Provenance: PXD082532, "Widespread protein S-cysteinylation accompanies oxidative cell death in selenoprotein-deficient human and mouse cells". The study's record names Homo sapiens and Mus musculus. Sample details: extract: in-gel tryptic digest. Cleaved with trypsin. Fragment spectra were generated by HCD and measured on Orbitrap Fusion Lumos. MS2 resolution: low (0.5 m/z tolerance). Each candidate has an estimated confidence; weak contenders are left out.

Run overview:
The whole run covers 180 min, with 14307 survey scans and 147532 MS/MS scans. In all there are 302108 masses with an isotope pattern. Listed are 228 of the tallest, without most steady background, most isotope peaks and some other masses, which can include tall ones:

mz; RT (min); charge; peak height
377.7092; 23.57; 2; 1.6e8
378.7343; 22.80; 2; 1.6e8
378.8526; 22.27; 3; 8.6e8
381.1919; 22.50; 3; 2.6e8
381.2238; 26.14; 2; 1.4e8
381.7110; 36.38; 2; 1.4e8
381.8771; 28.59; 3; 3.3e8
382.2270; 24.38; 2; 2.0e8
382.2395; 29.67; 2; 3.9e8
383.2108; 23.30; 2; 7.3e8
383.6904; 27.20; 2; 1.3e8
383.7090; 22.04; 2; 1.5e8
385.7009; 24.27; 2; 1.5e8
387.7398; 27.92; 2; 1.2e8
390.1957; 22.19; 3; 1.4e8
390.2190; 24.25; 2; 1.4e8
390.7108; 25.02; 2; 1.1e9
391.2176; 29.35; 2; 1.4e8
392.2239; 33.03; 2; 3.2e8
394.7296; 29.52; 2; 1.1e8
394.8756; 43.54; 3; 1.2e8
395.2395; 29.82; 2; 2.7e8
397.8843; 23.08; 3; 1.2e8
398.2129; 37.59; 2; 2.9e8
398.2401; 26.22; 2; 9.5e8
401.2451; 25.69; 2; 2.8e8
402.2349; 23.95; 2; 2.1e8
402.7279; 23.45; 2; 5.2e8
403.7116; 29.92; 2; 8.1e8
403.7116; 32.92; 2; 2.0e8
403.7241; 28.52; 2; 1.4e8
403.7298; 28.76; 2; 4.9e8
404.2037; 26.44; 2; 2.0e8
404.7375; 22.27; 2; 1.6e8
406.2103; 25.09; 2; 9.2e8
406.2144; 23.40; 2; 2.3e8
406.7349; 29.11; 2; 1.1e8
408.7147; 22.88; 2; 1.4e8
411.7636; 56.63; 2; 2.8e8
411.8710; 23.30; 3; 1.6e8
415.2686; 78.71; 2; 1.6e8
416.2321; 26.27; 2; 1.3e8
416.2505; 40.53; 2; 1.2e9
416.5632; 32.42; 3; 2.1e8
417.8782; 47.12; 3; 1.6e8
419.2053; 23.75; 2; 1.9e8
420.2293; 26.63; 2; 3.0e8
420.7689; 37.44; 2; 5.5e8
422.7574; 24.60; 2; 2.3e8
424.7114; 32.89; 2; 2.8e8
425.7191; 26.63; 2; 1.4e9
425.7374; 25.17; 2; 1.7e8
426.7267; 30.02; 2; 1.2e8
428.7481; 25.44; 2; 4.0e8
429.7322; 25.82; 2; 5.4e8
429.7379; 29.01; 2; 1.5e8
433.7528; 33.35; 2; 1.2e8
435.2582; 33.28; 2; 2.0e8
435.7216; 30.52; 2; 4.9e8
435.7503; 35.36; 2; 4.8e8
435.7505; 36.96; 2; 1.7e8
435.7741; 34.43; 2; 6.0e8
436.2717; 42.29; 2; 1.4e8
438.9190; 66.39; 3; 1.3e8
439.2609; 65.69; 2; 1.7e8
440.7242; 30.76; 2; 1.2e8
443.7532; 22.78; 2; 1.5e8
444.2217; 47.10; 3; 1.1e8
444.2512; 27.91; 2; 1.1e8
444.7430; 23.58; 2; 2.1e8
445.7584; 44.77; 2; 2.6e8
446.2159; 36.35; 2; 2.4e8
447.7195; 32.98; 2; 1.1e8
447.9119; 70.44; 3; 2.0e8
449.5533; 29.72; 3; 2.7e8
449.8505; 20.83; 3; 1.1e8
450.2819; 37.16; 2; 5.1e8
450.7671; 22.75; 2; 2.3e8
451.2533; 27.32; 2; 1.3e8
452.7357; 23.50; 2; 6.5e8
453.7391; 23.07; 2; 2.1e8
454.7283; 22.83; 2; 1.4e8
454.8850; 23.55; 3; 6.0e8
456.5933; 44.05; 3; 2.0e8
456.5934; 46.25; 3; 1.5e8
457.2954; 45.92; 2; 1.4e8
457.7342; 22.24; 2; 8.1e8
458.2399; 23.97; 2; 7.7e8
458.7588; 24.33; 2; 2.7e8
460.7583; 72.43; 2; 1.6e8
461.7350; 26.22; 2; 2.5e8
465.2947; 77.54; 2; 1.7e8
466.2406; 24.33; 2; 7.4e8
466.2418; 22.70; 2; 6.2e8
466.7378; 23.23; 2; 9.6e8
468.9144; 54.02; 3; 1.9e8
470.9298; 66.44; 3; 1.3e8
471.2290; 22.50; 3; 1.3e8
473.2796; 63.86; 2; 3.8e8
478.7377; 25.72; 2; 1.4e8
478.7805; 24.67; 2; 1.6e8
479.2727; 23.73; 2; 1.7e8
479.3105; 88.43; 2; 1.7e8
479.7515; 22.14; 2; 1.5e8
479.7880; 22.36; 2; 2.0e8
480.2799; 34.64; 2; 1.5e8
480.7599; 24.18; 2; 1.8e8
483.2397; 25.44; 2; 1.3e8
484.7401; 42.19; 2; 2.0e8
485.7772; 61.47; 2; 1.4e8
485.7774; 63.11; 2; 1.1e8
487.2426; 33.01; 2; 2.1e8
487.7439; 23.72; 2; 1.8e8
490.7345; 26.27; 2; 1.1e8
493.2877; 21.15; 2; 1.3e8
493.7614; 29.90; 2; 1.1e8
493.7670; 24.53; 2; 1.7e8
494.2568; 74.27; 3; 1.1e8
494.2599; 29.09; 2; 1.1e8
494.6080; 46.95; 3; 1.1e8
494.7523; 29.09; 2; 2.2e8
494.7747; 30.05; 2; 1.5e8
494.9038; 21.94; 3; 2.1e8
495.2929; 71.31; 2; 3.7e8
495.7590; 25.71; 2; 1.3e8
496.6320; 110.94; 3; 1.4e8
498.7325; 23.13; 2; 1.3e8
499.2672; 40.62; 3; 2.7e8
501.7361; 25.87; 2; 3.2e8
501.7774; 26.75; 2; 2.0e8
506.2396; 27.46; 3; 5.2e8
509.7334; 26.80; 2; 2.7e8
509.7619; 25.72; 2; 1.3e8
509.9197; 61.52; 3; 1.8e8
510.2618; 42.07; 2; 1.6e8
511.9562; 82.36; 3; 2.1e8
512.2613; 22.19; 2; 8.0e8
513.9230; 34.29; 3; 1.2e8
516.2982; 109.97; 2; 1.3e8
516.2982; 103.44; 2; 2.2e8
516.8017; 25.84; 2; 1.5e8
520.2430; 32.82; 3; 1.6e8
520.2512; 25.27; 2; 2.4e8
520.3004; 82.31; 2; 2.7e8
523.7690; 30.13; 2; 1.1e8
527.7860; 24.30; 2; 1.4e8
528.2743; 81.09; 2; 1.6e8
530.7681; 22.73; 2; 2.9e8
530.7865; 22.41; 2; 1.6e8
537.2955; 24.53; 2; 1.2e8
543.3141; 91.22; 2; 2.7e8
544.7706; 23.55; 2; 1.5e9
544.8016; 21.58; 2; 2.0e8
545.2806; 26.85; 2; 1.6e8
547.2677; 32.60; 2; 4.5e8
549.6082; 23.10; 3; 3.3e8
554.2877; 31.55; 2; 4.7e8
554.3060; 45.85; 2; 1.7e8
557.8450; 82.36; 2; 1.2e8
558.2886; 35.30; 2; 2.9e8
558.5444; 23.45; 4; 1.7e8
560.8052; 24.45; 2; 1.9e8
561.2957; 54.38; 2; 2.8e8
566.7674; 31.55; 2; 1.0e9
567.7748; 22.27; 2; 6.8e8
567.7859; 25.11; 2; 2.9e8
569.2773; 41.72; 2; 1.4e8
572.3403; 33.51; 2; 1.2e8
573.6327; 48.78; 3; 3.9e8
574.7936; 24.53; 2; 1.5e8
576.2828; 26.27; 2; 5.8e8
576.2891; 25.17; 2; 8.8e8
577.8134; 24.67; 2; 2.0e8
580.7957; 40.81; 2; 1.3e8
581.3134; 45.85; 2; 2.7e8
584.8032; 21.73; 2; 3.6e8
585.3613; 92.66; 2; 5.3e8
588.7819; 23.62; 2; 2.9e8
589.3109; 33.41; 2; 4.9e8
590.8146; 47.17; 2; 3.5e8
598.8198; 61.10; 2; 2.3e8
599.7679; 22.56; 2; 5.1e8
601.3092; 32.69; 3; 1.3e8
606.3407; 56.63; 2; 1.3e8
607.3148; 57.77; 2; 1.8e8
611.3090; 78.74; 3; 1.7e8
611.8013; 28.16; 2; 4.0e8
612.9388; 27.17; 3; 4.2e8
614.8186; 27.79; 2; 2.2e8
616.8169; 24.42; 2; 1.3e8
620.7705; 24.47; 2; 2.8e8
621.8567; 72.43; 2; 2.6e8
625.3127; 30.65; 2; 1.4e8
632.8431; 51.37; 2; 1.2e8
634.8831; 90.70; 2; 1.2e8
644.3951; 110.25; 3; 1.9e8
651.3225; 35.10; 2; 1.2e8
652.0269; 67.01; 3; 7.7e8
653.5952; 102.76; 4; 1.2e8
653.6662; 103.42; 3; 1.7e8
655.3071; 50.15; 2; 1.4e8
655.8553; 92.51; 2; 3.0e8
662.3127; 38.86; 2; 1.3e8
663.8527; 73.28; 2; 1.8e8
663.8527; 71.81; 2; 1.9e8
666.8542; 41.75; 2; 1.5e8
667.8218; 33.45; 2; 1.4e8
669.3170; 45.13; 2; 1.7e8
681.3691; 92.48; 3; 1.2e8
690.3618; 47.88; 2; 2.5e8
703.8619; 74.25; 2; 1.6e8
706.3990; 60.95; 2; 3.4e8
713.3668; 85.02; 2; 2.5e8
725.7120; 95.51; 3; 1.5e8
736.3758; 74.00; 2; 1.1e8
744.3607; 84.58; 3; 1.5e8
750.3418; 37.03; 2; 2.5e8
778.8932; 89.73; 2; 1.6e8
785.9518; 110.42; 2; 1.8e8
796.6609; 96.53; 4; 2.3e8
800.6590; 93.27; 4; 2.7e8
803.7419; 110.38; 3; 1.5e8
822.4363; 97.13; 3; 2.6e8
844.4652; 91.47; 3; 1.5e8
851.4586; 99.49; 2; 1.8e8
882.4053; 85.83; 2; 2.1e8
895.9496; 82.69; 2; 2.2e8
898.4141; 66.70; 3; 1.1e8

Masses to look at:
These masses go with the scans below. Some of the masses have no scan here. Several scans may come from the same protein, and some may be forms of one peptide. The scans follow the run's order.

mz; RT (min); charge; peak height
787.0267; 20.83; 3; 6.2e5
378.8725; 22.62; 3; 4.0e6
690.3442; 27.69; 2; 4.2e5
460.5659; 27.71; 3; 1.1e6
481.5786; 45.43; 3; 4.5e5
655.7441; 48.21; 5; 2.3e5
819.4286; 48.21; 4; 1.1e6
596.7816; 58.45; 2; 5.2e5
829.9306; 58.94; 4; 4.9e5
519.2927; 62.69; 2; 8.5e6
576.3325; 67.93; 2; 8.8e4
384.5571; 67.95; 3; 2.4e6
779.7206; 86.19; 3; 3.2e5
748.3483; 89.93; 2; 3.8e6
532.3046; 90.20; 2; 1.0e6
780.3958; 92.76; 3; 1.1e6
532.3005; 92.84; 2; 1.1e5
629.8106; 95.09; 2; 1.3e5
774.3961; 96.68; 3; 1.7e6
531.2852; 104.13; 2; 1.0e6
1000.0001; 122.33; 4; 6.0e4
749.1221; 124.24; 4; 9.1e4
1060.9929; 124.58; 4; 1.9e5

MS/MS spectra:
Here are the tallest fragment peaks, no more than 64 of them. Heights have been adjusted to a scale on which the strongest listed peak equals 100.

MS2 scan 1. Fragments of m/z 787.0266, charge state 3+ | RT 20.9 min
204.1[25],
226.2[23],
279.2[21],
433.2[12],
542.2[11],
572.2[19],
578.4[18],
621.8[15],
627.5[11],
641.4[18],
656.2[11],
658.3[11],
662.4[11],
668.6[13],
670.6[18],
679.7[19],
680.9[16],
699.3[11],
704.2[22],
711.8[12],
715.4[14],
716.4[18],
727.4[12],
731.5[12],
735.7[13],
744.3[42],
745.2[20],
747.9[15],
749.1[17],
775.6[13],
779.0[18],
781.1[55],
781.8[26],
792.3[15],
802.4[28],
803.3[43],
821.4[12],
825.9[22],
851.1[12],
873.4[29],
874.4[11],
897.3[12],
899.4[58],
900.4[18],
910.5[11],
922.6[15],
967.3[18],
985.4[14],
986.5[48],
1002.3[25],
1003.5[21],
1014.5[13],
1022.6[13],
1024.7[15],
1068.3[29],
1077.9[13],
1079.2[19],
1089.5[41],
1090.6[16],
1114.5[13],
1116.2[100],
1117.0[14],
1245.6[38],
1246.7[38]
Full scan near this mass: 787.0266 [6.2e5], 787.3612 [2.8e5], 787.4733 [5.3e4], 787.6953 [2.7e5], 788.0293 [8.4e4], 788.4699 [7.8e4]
Likeliest peptide: KPAEDENDSKGVSEASGPQNDGK
Conf.: 0.99
Protein: Protein SSX1 (SSX1, Q16384, Homo sapiens)
Explained peaks:
- y_22^2, 1116.2
- b_8, 899.4
- parent-H2O^3, 781.1
- b_9, 986.5
- b_14^2 or y_22^3, 744.3
- y_11, 1089.5
- y_13, 1245.6
- y_13 M+1, 1246.7
- y_9, 873.4
- y_8, 802.4
- y_10, 1002.3
- y_2, 204.1
- b_2, 226.2
- b_3-H2O, 279.2
- y_19^2, 967.3
- b_8 M+1, 900.4
- y_11 M+1, 1090.6
- y_7, 715.4
- b_10, 1114.5
- y_4, 433.2
- y_9 M+1, 874.4
- y_6, 658.3

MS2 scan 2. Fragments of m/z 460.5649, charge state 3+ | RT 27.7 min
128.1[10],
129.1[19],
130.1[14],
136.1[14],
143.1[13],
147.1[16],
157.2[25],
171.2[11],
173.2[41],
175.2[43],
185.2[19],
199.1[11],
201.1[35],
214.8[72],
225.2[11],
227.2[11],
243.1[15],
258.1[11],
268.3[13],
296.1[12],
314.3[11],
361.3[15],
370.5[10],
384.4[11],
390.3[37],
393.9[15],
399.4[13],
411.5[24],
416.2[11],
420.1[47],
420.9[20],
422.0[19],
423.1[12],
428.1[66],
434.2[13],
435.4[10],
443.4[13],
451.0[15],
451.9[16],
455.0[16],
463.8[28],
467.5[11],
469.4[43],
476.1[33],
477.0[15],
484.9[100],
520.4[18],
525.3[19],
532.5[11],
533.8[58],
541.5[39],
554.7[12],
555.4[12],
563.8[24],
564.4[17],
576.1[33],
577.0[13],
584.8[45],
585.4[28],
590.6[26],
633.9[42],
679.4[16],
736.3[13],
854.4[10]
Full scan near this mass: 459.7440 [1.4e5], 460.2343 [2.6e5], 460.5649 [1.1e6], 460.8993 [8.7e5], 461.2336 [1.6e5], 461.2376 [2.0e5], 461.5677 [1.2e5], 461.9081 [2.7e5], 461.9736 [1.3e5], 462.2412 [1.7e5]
Likeliest peptide: SLLPNYTTEGER
Conf.: 0.95
Protein: Ribosome quality control complex subunit TCF25 (Tcf25, Q8R3L2, Mus musculus)
Explained peaks:
- y_7^2, 428.1
- y_9^2, 533.8
- y_1, 175.2
- a_2, 173.2
- b_2, 201.1
- y_10^2, 590.6
- y_1-H2O, 157.2
- b_5, 525.3
- y_3, 361.3
- Imm-Y, 136.1
- b_3-H2O or y_5^2, 296.1
- b_3, 314.3

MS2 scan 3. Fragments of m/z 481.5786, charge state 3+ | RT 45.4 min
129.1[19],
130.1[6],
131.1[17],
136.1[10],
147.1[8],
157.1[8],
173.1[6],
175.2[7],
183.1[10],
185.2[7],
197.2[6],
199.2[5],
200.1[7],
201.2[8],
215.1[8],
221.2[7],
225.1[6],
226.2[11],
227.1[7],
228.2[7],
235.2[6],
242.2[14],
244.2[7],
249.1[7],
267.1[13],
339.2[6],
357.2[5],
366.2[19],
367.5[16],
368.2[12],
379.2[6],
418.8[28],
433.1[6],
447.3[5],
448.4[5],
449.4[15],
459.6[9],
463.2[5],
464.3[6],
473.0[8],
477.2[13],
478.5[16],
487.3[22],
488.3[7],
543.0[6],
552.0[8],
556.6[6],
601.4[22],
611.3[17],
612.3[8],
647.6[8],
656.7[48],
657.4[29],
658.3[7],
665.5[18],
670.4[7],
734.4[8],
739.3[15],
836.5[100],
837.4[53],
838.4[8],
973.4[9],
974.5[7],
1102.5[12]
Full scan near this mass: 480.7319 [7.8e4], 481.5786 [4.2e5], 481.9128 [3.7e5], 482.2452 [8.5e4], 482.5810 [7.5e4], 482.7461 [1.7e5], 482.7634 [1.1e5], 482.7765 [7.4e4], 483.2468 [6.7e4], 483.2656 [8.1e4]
Likeliest peptide: IQVEHPQMTFGR
Conf.: 0.99
Protein: Protein SSX1 (SSX1, Q16384, Homo sapiens)
Explained peaks:
- y_7, 836.5
- y_7 M+1, 837.4
- y_11-H2O^2 or y_11-NH3^2, 656.7
- y_7^2, 418.8
- y_8^2, 487.3
- y_10^2, 601.4
- y_11^2, 665.5
- y_5, 611.3
- y_6, 739.3
- b_2, 242.2
- y_9, 1102.5
- y_9^3, 368.2
- y_8, 973.4
- y_1-H2O, 157.1
- y_5 M+1, 612.3
- y_9^2, 552.0
- y_2-NH3, 215.1
- y_1, 175.2
- y_3, 379.2
- b_2-NH3, 225.1
- y_4-NH3, 463.2

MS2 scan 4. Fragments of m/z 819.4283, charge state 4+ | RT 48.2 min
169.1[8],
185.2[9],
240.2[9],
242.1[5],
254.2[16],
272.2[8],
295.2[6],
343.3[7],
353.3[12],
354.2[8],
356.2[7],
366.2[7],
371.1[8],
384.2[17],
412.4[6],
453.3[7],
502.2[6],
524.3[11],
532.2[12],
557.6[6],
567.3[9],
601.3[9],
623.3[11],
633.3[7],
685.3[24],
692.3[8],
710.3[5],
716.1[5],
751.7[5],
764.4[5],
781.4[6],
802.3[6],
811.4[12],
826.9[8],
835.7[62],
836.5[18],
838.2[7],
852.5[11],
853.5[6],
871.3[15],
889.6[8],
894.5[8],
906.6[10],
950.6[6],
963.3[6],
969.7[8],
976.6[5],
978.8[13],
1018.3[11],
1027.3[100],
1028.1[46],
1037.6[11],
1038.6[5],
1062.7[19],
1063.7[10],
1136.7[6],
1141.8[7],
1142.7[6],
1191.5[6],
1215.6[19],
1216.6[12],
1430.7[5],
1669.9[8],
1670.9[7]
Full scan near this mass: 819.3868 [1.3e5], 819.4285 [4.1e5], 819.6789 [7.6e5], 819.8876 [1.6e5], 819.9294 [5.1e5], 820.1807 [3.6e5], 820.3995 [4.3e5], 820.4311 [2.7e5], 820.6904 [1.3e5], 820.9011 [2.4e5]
Likeliest peptide: LASVPAGGAVAVSAAPGSAAPAAGSAPAAAEEKKDEK
Conf.: 0.99
Protein: Large ribosomal subunit protein P2 (RPLP2, P05387, Homo sapiens)
Explained peaks:
- y_22^2, 1027.3
- y_17^2, 835.7
- y_22^3, 685.3
- y_23^2, 1062.7
- y_11, 1215.6
- b_3-H2O, 254.2
- y_18^2, 871.3
- y_21^2, 978.8
- b_4-H2O, 353.3
- y_11 M+1, 1216.6
- y_9^2, 524.3
- y_22-H2O^2 or y_22-NH3^2, 1018.3
- y_19^2, 906.6
- b_2, 185.2
- y_21-H2O^2, 969.7
- b_3, 272.2
- y_17, 1669.9
- b_11, 894.5
- b_4, 371.1
- y_17 M+1, 1670.9
- a_4, 343.3
- y_7^2, 453.3
- y_4-NH3, 502.2
- y_26^2, 1191.5
- y_15^2, 751.7
- y_8, 976.6
- y_14^2, 716.1
- y_14, 1430.7

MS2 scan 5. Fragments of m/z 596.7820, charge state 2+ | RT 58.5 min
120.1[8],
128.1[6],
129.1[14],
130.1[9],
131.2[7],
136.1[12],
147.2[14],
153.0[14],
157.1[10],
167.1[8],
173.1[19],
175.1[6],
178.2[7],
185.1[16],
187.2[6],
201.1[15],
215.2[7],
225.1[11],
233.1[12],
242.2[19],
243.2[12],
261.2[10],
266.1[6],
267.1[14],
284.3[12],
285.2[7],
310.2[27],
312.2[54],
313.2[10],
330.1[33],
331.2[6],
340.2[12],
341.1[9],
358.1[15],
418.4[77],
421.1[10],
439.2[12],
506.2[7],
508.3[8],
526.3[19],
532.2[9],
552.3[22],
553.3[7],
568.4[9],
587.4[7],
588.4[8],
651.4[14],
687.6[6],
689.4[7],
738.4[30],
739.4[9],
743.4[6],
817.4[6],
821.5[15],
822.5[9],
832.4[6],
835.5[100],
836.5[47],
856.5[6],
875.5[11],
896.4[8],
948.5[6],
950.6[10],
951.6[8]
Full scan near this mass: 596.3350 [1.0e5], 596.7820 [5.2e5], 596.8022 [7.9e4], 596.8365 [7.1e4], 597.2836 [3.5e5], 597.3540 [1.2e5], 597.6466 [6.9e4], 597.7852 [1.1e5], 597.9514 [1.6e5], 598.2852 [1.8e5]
Likeliest peptide: EC[+125.0477]PSVLEYK
Conf.: 0.99
Protein: Phosphoserine aminotransferase (PSAT1, Q9Y617, Homo sapiens)
Explained peaks:
- y_7, 835.5
- y_7^2, 418.4
- y_7 M+1, 836.5
- a_2, 330.1
- y_6, 738.4
- y_2, 310.2
- y_4, 552.3
- b_2, 358.1
- y_1, 147.2
- y_5, 651.4
- y_1-H2O, 129.1
- y_3, 439.2
- b_2-H2O, 340.2
- Imm-Y, 136.1
- y_6 M+1, 739.4
- y_4 M+1, 553.3
- y_7-H2O, 817.4

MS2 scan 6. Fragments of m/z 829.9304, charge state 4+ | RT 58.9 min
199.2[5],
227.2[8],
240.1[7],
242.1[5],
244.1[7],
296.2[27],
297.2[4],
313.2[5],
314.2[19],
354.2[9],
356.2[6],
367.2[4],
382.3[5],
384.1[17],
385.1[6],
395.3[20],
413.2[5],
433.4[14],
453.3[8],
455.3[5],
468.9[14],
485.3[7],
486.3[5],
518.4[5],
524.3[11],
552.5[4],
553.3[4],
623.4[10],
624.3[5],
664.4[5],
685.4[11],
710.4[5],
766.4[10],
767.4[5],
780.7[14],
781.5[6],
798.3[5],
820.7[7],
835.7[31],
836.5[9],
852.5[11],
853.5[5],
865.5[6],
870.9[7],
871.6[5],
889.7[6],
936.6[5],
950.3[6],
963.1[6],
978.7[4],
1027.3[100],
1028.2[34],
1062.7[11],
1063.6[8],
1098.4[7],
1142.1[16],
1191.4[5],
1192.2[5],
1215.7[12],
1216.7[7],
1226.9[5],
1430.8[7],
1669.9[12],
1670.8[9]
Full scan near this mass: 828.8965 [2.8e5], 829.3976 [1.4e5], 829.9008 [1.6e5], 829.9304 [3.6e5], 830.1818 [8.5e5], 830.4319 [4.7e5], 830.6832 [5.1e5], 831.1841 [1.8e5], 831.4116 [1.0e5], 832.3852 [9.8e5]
Against scan 4, this peptide measures about 42.01 Da heavier. Recurring here: that scan's y_17, y_17^2, y_18^2, y_21^2, y_22^2, y_22^3, y_23^2 and y_26^2. Moved by the same mass: that scan's b_2 to 227.2, b_3 to 314.2, b_4 to 413.2, b_11 to 936.6.
Likeliest peptide: [+42.0106]-LASVPAGGAVAVSAAPGSAAPAAGSAPAAAEEKKDEK
Conf.: 0.75
Protein: Large ribosomal subunit protein P2 (RPLP2, P05387, Homo sapiens), if the peptide is right
Explained peaks:
- y_22^2, 1027.3
- y_17^2, 835.7
- b_3-H2O, 296.2
- b_4-H2O, 395.3
- b_3, 314.2
- y_25^2, 1142.1
- b_10^2, 433.4
- b_11^2, 468.9
- y_11, 1215.7
- y_17, 1669.9
- y_23^2, 1062.7
- y_9^2, 524.3
- y_22^3, 685.4
- b_9, 766.4
- y_17 M+1, 1670.8
- b_2, 227.2
- y_7^2, 453.3
- y_24^2, 1098.4
- y_11 M+1, 1216.7
- y_14, 1430.8
- y_18^2, 870.9
- y_20^2, 950.3
- b_10, 865.5
- y_27^2, 1226.9
- b_9 M+1, 767.4
- a_2, 199.2
- b_11, 936.6
- y_26^2, 1191.4
- b_4, 413.2
- y_21^2, 978.7

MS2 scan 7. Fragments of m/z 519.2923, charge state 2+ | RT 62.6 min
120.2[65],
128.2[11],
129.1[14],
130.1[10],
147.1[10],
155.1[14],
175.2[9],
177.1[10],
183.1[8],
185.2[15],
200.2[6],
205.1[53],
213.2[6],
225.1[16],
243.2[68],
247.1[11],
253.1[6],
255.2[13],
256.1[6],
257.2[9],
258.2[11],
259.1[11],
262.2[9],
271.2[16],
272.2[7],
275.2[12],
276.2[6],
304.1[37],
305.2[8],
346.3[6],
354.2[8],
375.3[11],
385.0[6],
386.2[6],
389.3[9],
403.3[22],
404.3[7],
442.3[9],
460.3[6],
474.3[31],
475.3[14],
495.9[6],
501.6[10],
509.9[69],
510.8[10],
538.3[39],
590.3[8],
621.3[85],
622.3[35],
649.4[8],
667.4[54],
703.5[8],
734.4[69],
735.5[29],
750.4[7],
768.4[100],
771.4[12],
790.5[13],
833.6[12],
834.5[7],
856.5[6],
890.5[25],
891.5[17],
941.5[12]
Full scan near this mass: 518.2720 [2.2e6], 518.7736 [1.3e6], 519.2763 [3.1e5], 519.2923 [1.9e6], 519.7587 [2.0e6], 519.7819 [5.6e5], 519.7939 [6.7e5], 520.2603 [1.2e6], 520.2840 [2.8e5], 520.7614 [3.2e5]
Likeliest peptide: FGVIFAGAQK
Conf.: 0.99
Protein: Phosphoserine aminotransferase (PSAT1, Q9Y617, Homo sapiens)
Explained peaks:
- y_6, 621.3
- parent-H2O^2, 509.9
- y_7, 734.4
- b_2, 205.1
- b_3, 304.1
- y_6 M+1, 622.3
- y_5, 474.3
- y_7 M+1, 735.5
- y_9, 890.5
- y_4, 403.3
- y_1-H2O, 129.1
- y_2, 275.2
- y_8, 833.6
- y_2-NH3, 258.2
- y_1, 147.1
- a_2, 177.1
- a_4, 389.3
- y_2-H2O, 257.2
- y_4 M+1, 404.3
- y_8 M+1, 834.5
- y_4-NH3, 386.2
- y_3, 346.3

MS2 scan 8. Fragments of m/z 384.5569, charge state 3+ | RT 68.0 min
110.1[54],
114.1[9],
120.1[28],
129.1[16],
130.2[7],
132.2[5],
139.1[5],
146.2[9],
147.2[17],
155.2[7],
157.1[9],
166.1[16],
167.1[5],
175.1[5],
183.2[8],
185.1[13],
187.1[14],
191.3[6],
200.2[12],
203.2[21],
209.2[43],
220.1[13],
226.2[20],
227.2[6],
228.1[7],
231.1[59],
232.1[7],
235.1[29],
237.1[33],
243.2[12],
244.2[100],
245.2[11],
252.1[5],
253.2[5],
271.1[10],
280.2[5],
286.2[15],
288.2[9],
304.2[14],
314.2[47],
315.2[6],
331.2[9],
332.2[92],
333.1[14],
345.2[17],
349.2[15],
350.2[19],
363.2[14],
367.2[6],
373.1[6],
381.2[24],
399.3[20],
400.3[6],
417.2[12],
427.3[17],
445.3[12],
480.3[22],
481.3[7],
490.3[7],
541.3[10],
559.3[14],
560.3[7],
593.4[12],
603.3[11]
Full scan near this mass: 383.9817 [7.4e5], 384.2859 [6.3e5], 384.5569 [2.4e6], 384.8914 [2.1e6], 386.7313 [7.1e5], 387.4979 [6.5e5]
Likeliest peptide: [+26.0157]-FGTINIVHPK
Conf.: 0.90
Protein: Phosphoserine aminotransferase (PSAT1, Q9Y617, Homo sapiens)
Explained peaks:
- y_2, 244.2
- b_3, 332.2
- b_2, 231.1
- Imm-H, 110.1
- b_3-H2O, 314.2
- Imm-F, 120.1
- y_3, 381.2
- y_4, 480.3
- a_2, 203.2
- y_2-H2O, 226.2
- y_1, 147.2
- b_4-H2O, 427.3
- y_1-H2O, 129.1
- b_5, 559.3
- y_3-H2O, 363.2
- b_4, 445.3
- a_4, 417.2
- y_5, 593.4
- b_5-H2O, 541.3
- a_1, 146.2
- b_5 M+1, 560.3
- y_4 M+1, 481.3
- y_3^2, 191.3
- b_5^2, 280.2

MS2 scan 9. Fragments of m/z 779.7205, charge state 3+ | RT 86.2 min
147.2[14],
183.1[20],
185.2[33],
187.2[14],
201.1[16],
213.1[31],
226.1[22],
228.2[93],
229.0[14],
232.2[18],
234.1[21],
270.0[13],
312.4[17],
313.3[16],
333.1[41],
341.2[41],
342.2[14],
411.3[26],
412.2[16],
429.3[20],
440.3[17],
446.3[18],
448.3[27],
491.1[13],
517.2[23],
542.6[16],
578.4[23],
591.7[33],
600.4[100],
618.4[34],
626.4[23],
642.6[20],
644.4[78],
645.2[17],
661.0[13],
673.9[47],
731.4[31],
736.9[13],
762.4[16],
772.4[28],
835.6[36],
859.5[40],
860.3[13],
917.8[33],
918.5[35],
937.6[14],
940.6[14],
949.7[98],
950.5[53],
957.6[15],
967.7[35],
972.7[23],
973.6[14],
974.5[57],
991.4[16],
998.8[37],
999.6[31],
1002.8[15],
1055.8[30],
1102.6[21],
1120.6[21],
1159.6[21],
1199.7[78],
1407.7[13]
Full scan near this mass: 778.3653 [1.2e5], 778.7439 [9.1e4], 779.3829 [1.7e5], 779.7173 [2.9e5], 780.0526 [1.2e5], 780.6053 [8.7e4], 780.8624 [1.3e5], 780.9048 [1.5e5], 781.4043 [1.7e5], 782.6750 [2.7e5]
Likeliest peptide: GAVLVC[+125.0477]DM[+15.9949]SSNFLSKPVDVSK
Conf.: 0.99
Protein: Phosphoserine aminotransferase (PSAT1, Q9Y617, Homo sapiens)
Explained peaks:
- y_16^2, 949.7
- b_3, 228.2
- y_6, 644.4
- y_3, 333.1
- b_4, 341.2
- y_8, 859.5
- y_17^2, 998.8
- y_15^2, 835.6
- y_18^2, 1055.8
- y_7, 772.4
- y_4, 448.3
- y_9, 972.7
- y_6-H2O, 626.4
- y_2, 234.1
- y_10-NH3, 1102.6
- b_5, 440.3
- y_6 M+1, 645.2
- b_18^2, 1002.8
- y_1, 147.2
- y_16-H2O^2, 940.6
- y_9 M+1, 973.6
- y_13, 1407.7
- y_8 M+1, 860.3
- y_12^2, 661.0

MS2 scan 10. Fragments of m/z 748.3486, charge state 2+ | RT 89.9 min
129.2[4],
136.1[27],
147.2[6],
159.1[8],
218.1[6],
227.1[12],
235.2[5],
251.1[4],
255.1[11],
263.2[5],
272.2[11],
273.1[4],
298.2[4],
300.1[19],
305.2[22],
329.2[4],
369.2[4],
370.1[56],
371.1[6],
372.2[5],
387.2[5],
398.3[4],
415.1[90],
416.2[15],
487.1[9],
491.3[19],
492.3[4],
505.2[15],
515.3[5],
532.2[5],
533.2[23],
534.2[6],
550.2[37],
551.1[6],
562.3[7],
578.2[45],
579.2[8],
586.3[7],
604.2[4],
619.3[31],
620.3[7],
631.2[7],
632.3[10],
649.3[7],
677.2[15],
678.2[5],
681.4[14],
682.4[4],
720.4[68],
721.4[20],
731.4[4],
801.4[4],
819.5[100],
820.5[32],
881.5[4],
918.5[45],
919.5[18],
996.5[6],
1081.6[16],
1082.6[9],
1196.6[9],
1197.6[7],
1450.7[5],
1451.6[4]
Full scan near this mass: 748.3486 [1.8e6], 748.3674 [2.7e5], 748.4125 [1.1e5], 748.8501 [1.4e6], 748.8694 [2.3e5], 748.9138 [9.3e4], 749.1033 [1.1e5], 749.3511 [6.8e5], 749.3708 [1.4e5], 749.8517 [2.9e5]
Likeliest peptide: C[+125.0477]ADYVVTGAWSAK
Conf.: 0.99
Protein: Phosphoserine aminotransferase (PSAT1, Q9Y617, Homo sapiens)
Explained peaks:
- y_8, 819.5
- b_3, 415.1
- y_7, 720.4
- b_4, 578.2
- y_9, 918.5
- a_4, 550.2
- y_8 M+1, 820.5
- y_6, 619.3
- Imm-Y, 136.1
- y_3, 305.2
- y_7 M+1, 721.4
- y_4, 491.3
- b_2, 300.1
- y_9 M+1, 919.5
- y_10, 1081.6
- b_3 M+1, 416.2
- b_5, 677.2
- a_2, 272.2
- y_11, 1196.6
- y_10 M+1, 1082.6
- b_4 M+1, 579.2
- Imm-W, 159.1
- y_5, 562.3
- y_6 M+1, 620.3
- a_5, 649.3
- y_11 M+1, 1197.6
- y_2, 218.1
- y_1, 147.2
- a_3, 387.2
- b_5 M+1, 678.2
- y_8-H2O, 801.4
- y_1-H2O, 129.2
- y_4 M+1, 492.3

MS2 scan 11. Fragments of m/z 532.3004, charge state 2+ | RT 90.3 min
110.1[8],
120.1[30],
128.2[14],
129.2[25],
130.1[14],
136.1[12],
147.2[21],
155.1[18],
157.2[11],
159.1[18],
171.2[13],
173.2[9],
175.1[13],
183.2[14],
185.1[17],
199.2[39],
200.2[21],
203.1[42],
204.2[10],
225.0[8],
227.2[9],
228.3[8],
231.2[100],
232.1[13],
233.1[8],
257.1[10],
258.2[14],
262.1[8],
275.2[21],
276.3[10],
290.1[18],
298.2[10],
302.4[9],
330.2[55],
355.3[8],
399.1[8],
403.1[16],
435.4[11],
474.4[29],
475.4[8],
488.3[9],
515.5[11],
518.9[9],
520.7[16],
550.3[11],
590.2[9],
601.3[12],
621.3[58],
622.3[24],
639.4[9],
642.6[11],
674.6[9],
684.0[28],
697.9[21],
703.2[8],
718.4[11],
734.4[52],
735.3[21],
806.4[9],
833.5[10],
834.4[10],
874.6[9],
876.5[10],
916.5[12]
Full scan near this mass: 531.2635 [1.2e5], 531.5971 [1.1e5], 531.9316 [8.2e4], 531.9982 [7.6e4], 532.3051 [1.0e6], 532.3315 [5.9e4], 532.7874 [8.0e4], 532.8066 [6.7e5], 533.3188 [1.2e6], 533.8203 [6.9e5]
Compared with scan 7, the neutral mass is about 26.02 Da heavier. The peaks in common include that scan's y_1, y_2, y_5, y_6, y_7 and y_8. Shifted by that mass: that scan's b_2 to 231.2, b_3 to 330.2.
Likeliest peptide: [+26.0157]-FGVIFAGAQK
Conf.: 0.85
Protein: Phosphoserine aminotransferase (PSAT1, Q9Y617, Homo sapiens)
Explained peaks:
- b_2, 231.2
- y_6, 621.3
- b_3, 330.2
- y_7, 734.4
- a_2, 203.1
- Imm-F, 120.1
- y_5, 474.4
- y_1-H2O, 129.2
- y_6 M+1, 622.3
- y_2, 275.2
- y_7 M+1, 735.3
- y_1, 147.2
- y_2-NH3, 258.2
- b_7, 718.4
- y_8, 833.5
- y_5 M+1, 475.4

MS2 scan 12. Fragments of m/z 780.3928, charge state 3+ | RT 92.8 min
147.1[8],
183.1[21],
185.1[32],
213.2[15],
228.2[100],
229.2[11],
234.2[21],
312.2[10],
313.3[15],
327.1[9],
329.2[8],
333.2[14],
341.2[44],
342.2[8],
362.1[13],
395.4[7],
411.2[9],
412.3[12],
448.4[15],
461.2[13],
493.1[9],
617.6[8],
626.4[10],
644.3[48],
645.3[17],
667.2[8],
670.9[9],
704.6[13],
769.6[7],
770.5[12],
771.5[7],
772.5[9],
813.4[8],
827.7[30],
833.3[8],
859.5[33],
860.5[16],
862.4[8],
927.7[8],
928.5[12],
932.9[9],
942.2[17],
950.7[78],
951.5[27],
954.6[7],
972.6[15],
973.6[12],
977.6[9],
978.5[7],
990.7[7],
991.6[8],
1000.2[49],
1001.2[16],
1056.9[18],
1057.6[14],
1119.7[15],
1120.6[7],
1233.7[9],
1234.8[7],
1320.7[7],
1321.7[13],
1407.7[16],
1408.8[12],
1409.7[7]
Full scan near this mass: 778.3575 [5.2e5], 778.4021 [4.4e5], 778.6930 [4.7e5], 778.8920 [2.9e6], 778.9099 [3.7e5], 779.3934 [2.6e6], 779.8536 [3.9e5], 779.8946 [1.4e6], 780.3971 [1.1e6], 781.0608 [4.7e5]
Likeliest peptide: GAVLVC[+125.0477]DM[+15.9949]SSNFLSKPVDVSK isolated at M+2
Conf.: 0.98
Protein: Phosphoserine aminotransferase (PSAT1, Q9Y617, Homo sapiens)
Explained peaks:
- b_3, 228.2
- y_6, 644.3
- b_4, 341.2
- y_8, 859.5
- y_2, 234.2
- y_6 M+1, 645.3
- y_8 M+1, 860.5
- y_13, 1407.7
- y_9, 972.6
- a_4, 313.3
- y_4, 448.4
- y_10, 1119.7
- y_3, 333.2
- y_13^2, 704.6
- a_5 or y_11^3, 412.3
- y_13 M+1, 1408.8
- y_9 M+1, 973.6
- y_6-H2O, 626.4
- y_7, 772.5
- y_11, 1233.7
- y_11^2, 617.6
- y_1, 147.1
- y_10 M+1, 1120.6
- y_11 M+1, 1234.8
- y_9-H2O, 954.6
- y_12, 1320.7

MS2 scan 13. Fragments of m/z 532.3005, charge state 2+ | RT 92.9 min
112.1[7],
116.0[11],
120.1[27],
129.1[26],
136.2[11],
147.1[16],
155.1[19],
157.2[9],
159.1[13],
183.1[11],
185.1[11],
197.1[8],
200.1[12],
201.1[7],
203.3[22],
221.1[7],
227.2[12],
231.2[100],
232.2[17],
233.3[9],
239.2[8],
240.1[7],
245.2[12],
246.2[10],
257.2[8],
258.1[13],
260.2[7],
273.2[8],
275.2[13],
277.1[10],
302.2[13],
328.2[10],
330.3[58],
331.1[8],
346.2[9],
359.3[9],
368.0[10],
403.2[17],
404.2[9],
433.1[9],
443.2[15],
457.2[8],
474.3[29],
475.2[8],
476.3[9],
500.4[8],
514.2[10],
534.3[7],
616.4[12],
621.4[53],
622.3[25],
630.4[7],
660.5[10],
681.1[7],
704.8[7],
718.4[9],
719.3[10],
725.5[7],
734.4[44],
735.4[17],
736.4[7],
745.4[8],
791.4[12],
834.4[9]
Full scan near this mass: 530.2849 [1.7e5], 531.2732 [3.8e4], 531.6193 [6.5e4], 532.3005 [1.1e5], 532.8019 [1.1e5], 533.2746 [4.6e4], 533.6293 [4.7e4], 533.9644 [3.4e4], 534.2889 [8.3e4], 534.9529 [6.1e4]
The same precursor as scan 11, but 3 min later. The peaks in common include that scan's b_2, b_3, b_7, y_1, y_2, y_5, y_6 and y_7.
Likeliest peptide: [+26.0157]-FGVIFAGAQK
Conf.: 0.90
Protein: Phosphoserine aminotransferase (PSAT1, Q9Y617, Homo sapiens)
Explained peaks:
- b_2, 231.2
- b_3, 330.3
- y_6, 621.4
- y_7, 734.4
- y_5, 474.3
- Imm-F, 120.1
- y_1-H2O, 129.1
- y_6 M+1, 622.3
- y_4, 403.2
- y_7 M+1, 735.4
- y_1, 147.1
- b_4, 443.2
- y_2-NH3, 258.1
- y_2, 275.2
- a_3, 302.2
- y_3-H2O, 328.2
- b_7, 718.4
- y_3, 346.2
- y_2-H2O, 257.2
- y_5 M+1, 475.2

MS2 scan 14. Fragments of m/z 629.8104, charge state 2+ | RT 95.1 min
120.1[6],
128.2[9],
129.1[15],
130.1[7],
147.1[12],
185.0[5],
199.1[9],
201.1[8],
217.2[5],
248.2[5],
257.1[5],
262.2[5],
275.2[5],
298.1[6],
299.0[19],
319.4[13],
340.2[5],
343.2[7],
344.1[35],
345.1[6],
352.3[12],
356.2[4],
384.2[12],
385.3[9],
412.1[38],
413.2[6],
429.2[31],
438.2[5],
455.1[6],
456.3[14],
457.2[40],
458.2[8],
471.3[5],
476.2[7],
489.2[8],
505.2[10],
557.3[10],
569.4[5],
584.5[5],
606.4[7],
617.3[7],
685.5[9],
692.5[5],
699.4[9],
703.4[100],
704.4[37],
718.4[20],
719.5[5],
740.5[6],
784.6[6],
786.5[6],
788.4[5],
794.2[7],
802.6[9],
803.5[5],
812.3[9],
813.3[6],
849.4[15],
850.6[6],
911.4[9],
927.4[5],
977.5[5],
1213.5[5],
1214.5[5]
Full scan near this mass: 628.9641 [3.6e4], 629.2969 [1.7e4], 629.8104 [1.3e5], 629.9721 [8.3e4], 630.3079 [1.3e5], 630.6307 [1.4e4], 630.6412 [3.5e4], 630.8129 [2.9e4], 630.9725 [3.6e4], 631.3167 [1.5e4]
Likeliest peptide: C[+125.0477]DLVPTWATK
Conf.: 0.99
Protein: Nucleolar GTP-binding protein 2 (GNL2, Q13823, Homo sapiens)
Explained peaks:
- y_6, 703.4
- b_3, 457.2
- y_6 M+1, 704.4
- b_2, 344.1
- a_3, 429.2
- y_1-H2O, 129.1
- y_3, 319.4
- y_1, 147.1
- y_6^2, 352.3
- y_4, 505.2
- y_6-H2O, 685.5
- y_7, 802.6
- a_1, 201.1
- b_3 M+1, 458.2
- y_5, 606.4
- y_7 M+1, 803.5
- y_2, 248.2

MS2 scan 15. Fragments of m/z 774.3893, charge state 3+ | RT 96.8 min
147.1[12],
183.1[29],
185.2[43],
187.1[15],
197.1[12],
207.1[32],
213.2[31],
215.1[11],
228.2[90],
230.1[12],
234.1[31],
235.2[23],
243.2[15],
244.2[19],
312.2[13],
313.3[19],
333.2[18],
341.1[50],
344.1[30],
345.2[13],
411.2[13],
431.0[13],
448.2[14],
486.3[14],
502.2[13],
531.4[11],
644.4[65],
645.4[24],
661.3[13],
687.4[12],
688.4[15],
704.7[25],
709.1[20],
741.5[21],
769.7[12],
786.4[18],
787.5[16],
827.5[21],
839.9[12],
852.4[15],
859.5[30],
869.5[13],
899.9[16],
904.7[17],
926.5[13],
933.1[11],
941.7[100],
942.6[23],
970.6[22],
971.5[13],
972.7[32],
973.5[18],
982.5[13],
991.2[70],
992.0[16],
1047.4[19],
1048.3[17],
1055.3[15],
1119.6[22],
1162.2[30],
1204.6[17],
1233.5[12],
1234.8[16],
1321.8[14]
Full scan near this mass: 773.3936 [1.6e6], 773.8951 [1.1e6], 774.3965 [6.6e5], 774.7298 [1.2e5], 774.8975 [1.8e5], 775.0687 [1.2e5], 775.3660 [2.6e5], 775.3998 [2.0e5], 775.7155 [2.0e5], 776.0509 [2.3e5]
Relative to scan 9, the neutral mass is about 15.99 Da lighter. The peaks in common include that scan's b_4, y_1, y_2, y_3, y_4, y_6, y_8 and y_9. Moved by the same mass, divided by the ion's charge: that scan's y_15^2 to 827.5, y_16^2 to 941.7, y_17^2 to 991.2, y_18^2 to 1047.4.
Likeliest peptide: GAVLVC[+125.0477]DMSSNFLSKPVDVSK
Conf.: 0.99
Protein: Phosphoserine aminotransferase (PSAT1, Q9Y617, Homo sapiens)
Explained peaks:
- y_16^2, 941.7
- b_3, 228.2
- y_17^2, 991.2
- y_6, 644.4
- b_4, 341.1
- y_9, 972.7
- y_2, 234.1
- y_8, 859.5
- y_13^2, 704.7
- y_6 M+1, 645.4
- y_10, 1119.6
- y_15^2, 827.5
- a_4, 313.3
- y_18^2, 1047.4
- y_3, 333.2
- y_9 M+1, 973.5
- y_4, 448.2
- y_17^3 or y_12^2, 661.3
- y_1, 147.1
- b_15^2, 839.9

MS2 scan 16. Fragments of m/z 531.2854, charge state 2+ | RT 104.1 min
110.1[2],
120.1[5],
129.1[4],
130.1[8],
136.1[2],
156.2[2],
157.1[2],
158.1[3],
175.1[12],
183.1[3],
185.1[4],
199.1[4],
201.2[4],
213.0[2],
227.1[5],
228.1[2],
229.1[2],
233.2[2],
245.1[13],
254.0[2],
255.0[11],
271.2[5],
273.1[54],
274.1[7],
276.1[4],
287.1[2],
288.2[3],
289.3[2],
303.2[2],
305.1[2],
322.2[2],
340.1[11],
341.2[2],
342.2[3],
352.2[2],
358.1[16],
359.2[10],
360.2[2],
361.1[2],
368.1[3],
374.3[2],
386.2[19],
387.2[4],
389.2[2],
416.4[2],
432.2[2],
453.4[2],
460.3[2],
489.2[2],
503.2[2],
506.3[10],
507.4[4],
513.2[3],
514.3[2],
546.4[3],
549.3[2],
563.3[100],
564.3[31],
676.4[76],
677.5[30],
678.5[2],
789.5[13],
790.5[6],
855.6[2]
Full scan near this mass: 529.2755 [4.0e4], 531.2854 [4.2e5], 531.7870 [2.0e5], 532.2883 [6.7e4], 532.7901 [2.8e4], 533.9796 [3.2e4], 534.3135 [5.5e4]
Likeliest peptide: [+42.0106]-DDLLGFALR
Conf.: 0.80
Protein: Phosphoserine aminotransferase (PSAT1, Q9Y617, Homo sapiens), if the peptide is right
Explained peaks:
- y_5, 563.3
- y_6, 676.4
- b_2, 273.1
- y_5 M+1, 564.3
- y_6 M+1, 677.5
- b_3, 386.2
- a_3, 358.1
- y_7, 789.5
- a_2, 245.1
- y_1, 175.1
- b_2-H2O, 255.0
- y_4, 506.3
- a_1, 130.1
- y_7 M+1, 790.5
- y_2-NH3, 271.2
- Imm-F, 120.1
- b_3 M+1, 387.2
- y_4 M+1, 507.4
- y_2, 288.2
- b_3-H2O, 368.1
- y_3-NH3, 342.2
- y_5-NH3, 546.4
- y_4-NH3, 489.2

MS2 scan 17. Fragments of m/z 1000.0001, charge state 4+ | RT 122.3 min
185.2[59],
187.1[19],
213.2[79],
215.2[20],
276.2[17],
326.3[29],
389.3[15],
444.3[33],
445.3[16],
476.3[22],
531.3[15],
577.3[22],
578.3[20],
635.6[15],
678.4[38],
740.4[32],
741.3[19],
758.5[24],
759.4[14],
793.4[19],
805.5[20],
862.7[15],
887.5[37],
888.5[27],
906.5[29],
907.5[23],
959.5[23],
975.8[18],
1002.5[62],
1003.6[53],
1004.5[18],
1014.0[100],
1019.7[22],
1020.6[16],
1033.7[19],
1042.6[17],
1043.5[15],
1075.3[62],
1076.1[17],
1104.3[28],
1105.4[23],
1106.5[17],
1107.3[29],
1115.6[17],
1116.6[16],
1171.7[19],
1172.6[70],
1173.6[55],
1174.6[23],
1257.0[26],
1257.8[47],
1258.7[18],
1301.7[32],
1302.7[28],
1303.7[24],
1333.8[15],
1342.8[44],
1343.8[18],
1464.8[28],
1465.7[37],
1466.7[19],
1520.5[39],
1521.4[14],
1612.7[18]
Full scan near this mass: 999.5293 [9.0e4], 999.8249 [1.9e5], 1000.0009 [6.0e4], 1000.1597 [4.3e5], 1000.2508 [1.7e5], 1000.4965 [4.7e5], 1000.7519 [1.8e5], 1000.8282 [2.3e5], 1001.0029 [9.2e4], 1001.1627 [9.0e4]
Likeliest peptide: IVLFGGTSPSPEEGLGDEFDLIDHSDLHILDFSPSLK
Conf.: 0.99
Protein: Kelch domain-containing protein 3 (KLHDC3, Q9BQ90, Homo sapiens)
Explained peaks:
- b_2, 213.2
- y_29^3, 1075.3
- y_9-NH3, 1002.5
- a_2, 185.2
- y_6, 678.4
- y_4, 444.3
- y_8, 906.5
- b_3, 326.3
- b_10, 959.5
- y_9, 1019.7
- y_7, 793.4
- y_28^3, 1042.6
- y_9 M+1, 1020.6
- y_11^2, 635.6
- y_15^2, 862.7
- y_5, 531.3

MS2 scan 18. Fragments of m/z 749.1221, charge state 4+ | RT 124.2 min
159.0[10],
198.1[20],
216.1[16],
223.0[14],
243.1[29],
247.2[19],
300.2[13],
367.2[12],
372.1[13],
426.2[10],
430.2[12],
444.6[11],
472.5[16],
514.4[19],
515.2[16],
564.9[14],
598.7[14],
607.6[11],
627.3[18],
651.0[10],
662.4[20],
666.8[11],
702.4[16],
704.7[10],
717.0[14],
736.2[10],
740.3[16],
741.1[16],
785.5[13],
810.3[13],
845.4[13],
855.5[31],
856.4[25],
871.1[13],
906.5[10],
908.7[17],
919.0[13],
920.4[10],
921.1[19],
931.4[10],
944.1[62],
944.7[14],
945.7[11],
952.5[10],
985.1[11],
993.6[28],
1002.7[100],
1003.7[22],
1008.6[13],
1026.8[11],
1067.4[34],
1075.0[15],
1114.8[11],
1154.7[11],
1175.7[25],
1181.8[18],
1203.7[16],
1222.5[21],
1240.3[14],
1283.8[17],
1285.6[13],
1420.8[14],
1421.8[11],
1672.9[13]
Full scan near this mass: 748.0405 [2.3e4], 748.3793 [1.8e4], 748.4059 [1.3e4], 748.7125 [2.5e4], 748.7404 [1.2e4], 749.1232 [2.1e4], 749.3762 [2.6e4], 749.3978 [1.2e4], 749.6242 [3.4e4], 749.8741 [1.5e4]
Likeliest peptide: SKDALESNYVSEHLHEWIDLIFGYK
Conf.: 0.99
Protein: Protein FAN (NSMAF, Q92636, Homo sapiens)
Explained peaks:
- y_15^2, 944.1
- y_7, 855.5
- y_16^2, 993.6
- b_2-H2O, 198.1
- b_12^2, 662.4
- y_4, 514.4
- y_5, 627.3
- y_10, 1283.8
- b_2, 216.1
- y_17^2, 1075.0
- y_20^2, 1240.3
- y_11, 1420.8
- b_9, 1008.6
- b_8, 845.4
- y_3, 367.2
- y_11 M+1, 1421.8
- y_9, 1154.7
- Imm-W, 159.0
- b_16^2, 920.4

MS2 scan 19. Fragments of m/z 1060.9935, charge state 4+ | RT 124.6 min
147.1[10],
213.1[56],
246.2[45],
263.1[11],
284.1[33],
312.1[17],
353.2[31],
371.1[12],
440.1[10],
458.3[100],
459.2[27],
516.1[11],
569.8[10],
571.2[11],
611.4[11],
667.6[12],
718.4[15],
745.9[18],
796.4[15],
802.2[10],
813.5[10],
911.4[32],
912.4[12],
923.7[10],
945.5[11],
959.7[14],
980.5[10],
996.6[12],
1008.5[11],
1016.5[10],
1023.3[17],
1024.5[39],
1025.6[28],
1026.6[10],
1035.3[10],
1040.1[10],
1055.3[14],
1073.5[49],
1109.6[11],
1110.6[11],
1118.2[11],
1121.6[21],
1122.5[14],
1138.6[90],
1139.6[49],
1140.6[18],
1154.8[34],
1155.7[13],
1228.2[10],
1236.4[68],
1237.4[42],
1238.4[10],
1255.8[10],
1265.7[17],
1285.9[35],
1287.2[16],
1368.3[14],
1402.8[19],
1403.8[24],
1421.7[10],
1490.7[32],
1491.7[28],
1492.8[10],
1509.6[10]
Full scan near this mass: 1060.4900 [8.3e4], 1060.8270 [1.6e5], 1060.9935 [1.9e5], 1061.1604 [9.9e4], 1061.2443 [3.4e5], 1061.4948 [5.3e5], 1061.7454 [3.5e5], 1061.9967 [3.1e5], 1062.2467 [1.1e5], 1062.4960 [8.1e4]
Likeliest peptide: IPDPSTWNLNPDASYVYYC[+125.0477]ANETVHGVEFDFIPDVK
Conf.: 0.99
Protein: Phosphoserine aminotransferase (PSAT1, Q9Y617, Homo sapiens)
Explained peaks:
- y_4, 458.3
- b_10, 1138.6
- y_20^2, 1236.4
- b_10 M+1, 1139.6
- y_18^2 or y_27^3, 1073.5
- y_2, 246.2
- b_9, 1024.5
- y_21^2, 1285.9
- y_19^2, 1154.8
- b_14-H2O, 1490.7
- b_8, 911.4
- b_9 M+1, 1025.6
- y_4 M+1, 459.2
- b_10-NH3, 1121.6
- y_12, 1402.8
- y_11, 1265.7
- y_6, 718.4
- b_10-NH3 M+1, 1122.5
- b_8 M+1, 912.4
- a_9, 996.6
- y_9, 1109.6
- b_6, 611.4
- y_26^3, 1035.3
- b_13, 1421.7
- b_21^2, 1255.8
- y_16^2, 923.7
- b_10^2, 569.8
- y_1, 147.1
- y_14^2, 802.2
- b_18-H2O^2, 1040.1
- y_8, 980.5

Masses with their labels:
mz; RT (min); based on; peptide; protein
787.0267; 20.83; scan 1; KPAEDENDSKGVSEASGPQNDGK; SSX1
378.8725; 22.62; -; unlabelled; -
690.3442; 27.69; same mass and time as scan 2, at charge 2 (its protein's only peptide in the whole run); SLLPNYTTEGER; Tcf25 (rests on one peptide)
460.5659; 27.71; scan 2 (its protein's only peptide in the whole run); SLLPNYTTEGER; Tcf25 (rests on one peptide)
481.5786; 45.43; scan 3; IQVEHPQMTFGR; SSX1
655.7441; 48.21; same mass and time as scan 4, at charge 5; LASVPAGGAVAVSAAPGSAAPAAGSAPAAAEEKKDEK; RPLP2
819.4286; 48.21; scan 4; LASVPAGGAVAVSAAPGSAAPAAGSAPAAAEEKKDEK; RPLP2
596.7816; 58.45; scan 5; EC[+125.0477]PSVLEYK; PSAT1
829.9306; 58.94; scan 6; [+42.0106]-LASVPAGGAVAVSAAPGSAAPAAGSAPAAAEEKKDEK (uncertain); RPLP2, if the peptide is right
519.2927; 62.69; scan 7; FGVIFAGAQK; PSAT1
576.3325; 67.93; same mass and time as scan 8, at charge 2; [+26.0157]-FGTINIVHPK; PSAT1
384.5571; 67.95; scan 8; [+26.0157]-FGTINIVHPK; PSAT1
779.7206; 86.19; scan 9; GAVLVC[+125.0477]DM[+15.9949]SSNFLSKPVDVSK; PSAT1
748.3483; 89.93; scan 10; C[+125.0477]ADYVVTGAWSAK; PSAT1
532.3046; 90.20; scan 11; [+26.0157]-FGVIFAGAQK; PSAT1
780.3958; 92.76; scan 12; GAVLVC[+125.0477]DM[+15.9949]SSNFLSKPVDVSK isolated at M+2; PSAT1
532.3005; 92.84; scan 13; [+26.0157]-FGVIFAGAQK; PSAT1
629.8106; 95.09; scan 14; C[+125.0477]DLVPTWATK; GNL2
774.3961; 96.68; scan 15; GAVLVC[+125.0477]DMSSNFLSKPVDVSK; PSAT1
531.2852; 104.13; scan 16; [+42.0106]-DDLLGFALR (uncertain); PSAT1, if the peptide is right
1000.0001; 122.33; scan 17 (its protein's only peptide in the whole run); IVLFGGTSPSPEEGLGDEFDLIDHSDLHILDFSPSLK; KLHDC3 (rests on one peptide)
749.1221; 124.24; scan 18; SKDALESNYVSEHLHEWIDLIFGYK; NSMAF
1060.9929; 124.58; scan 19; IPDPSTWNLNPDASYVYYC[+125.0477]ANETVHGVEFDFIPDVK; PSAT1

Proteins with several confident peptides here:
- Scans 1 and 3: 2 peptides of Protein SSX1 (SSX1, Q16384, Homo sapiens). These scans cover residues 92-103 and 115-137 of its 188 residues.
- Scans 5, 7, 8, 9, 10, 11, 12, 13, 15 and 19: 6 peptides of Phosphoserine aminotransferase (PSAT1, Q9Y617, Homo sapiens). These scans cover residues 98-110, 118-127, 134-200 and 223-231 of its 370 residues. Scan 16 may belong here too.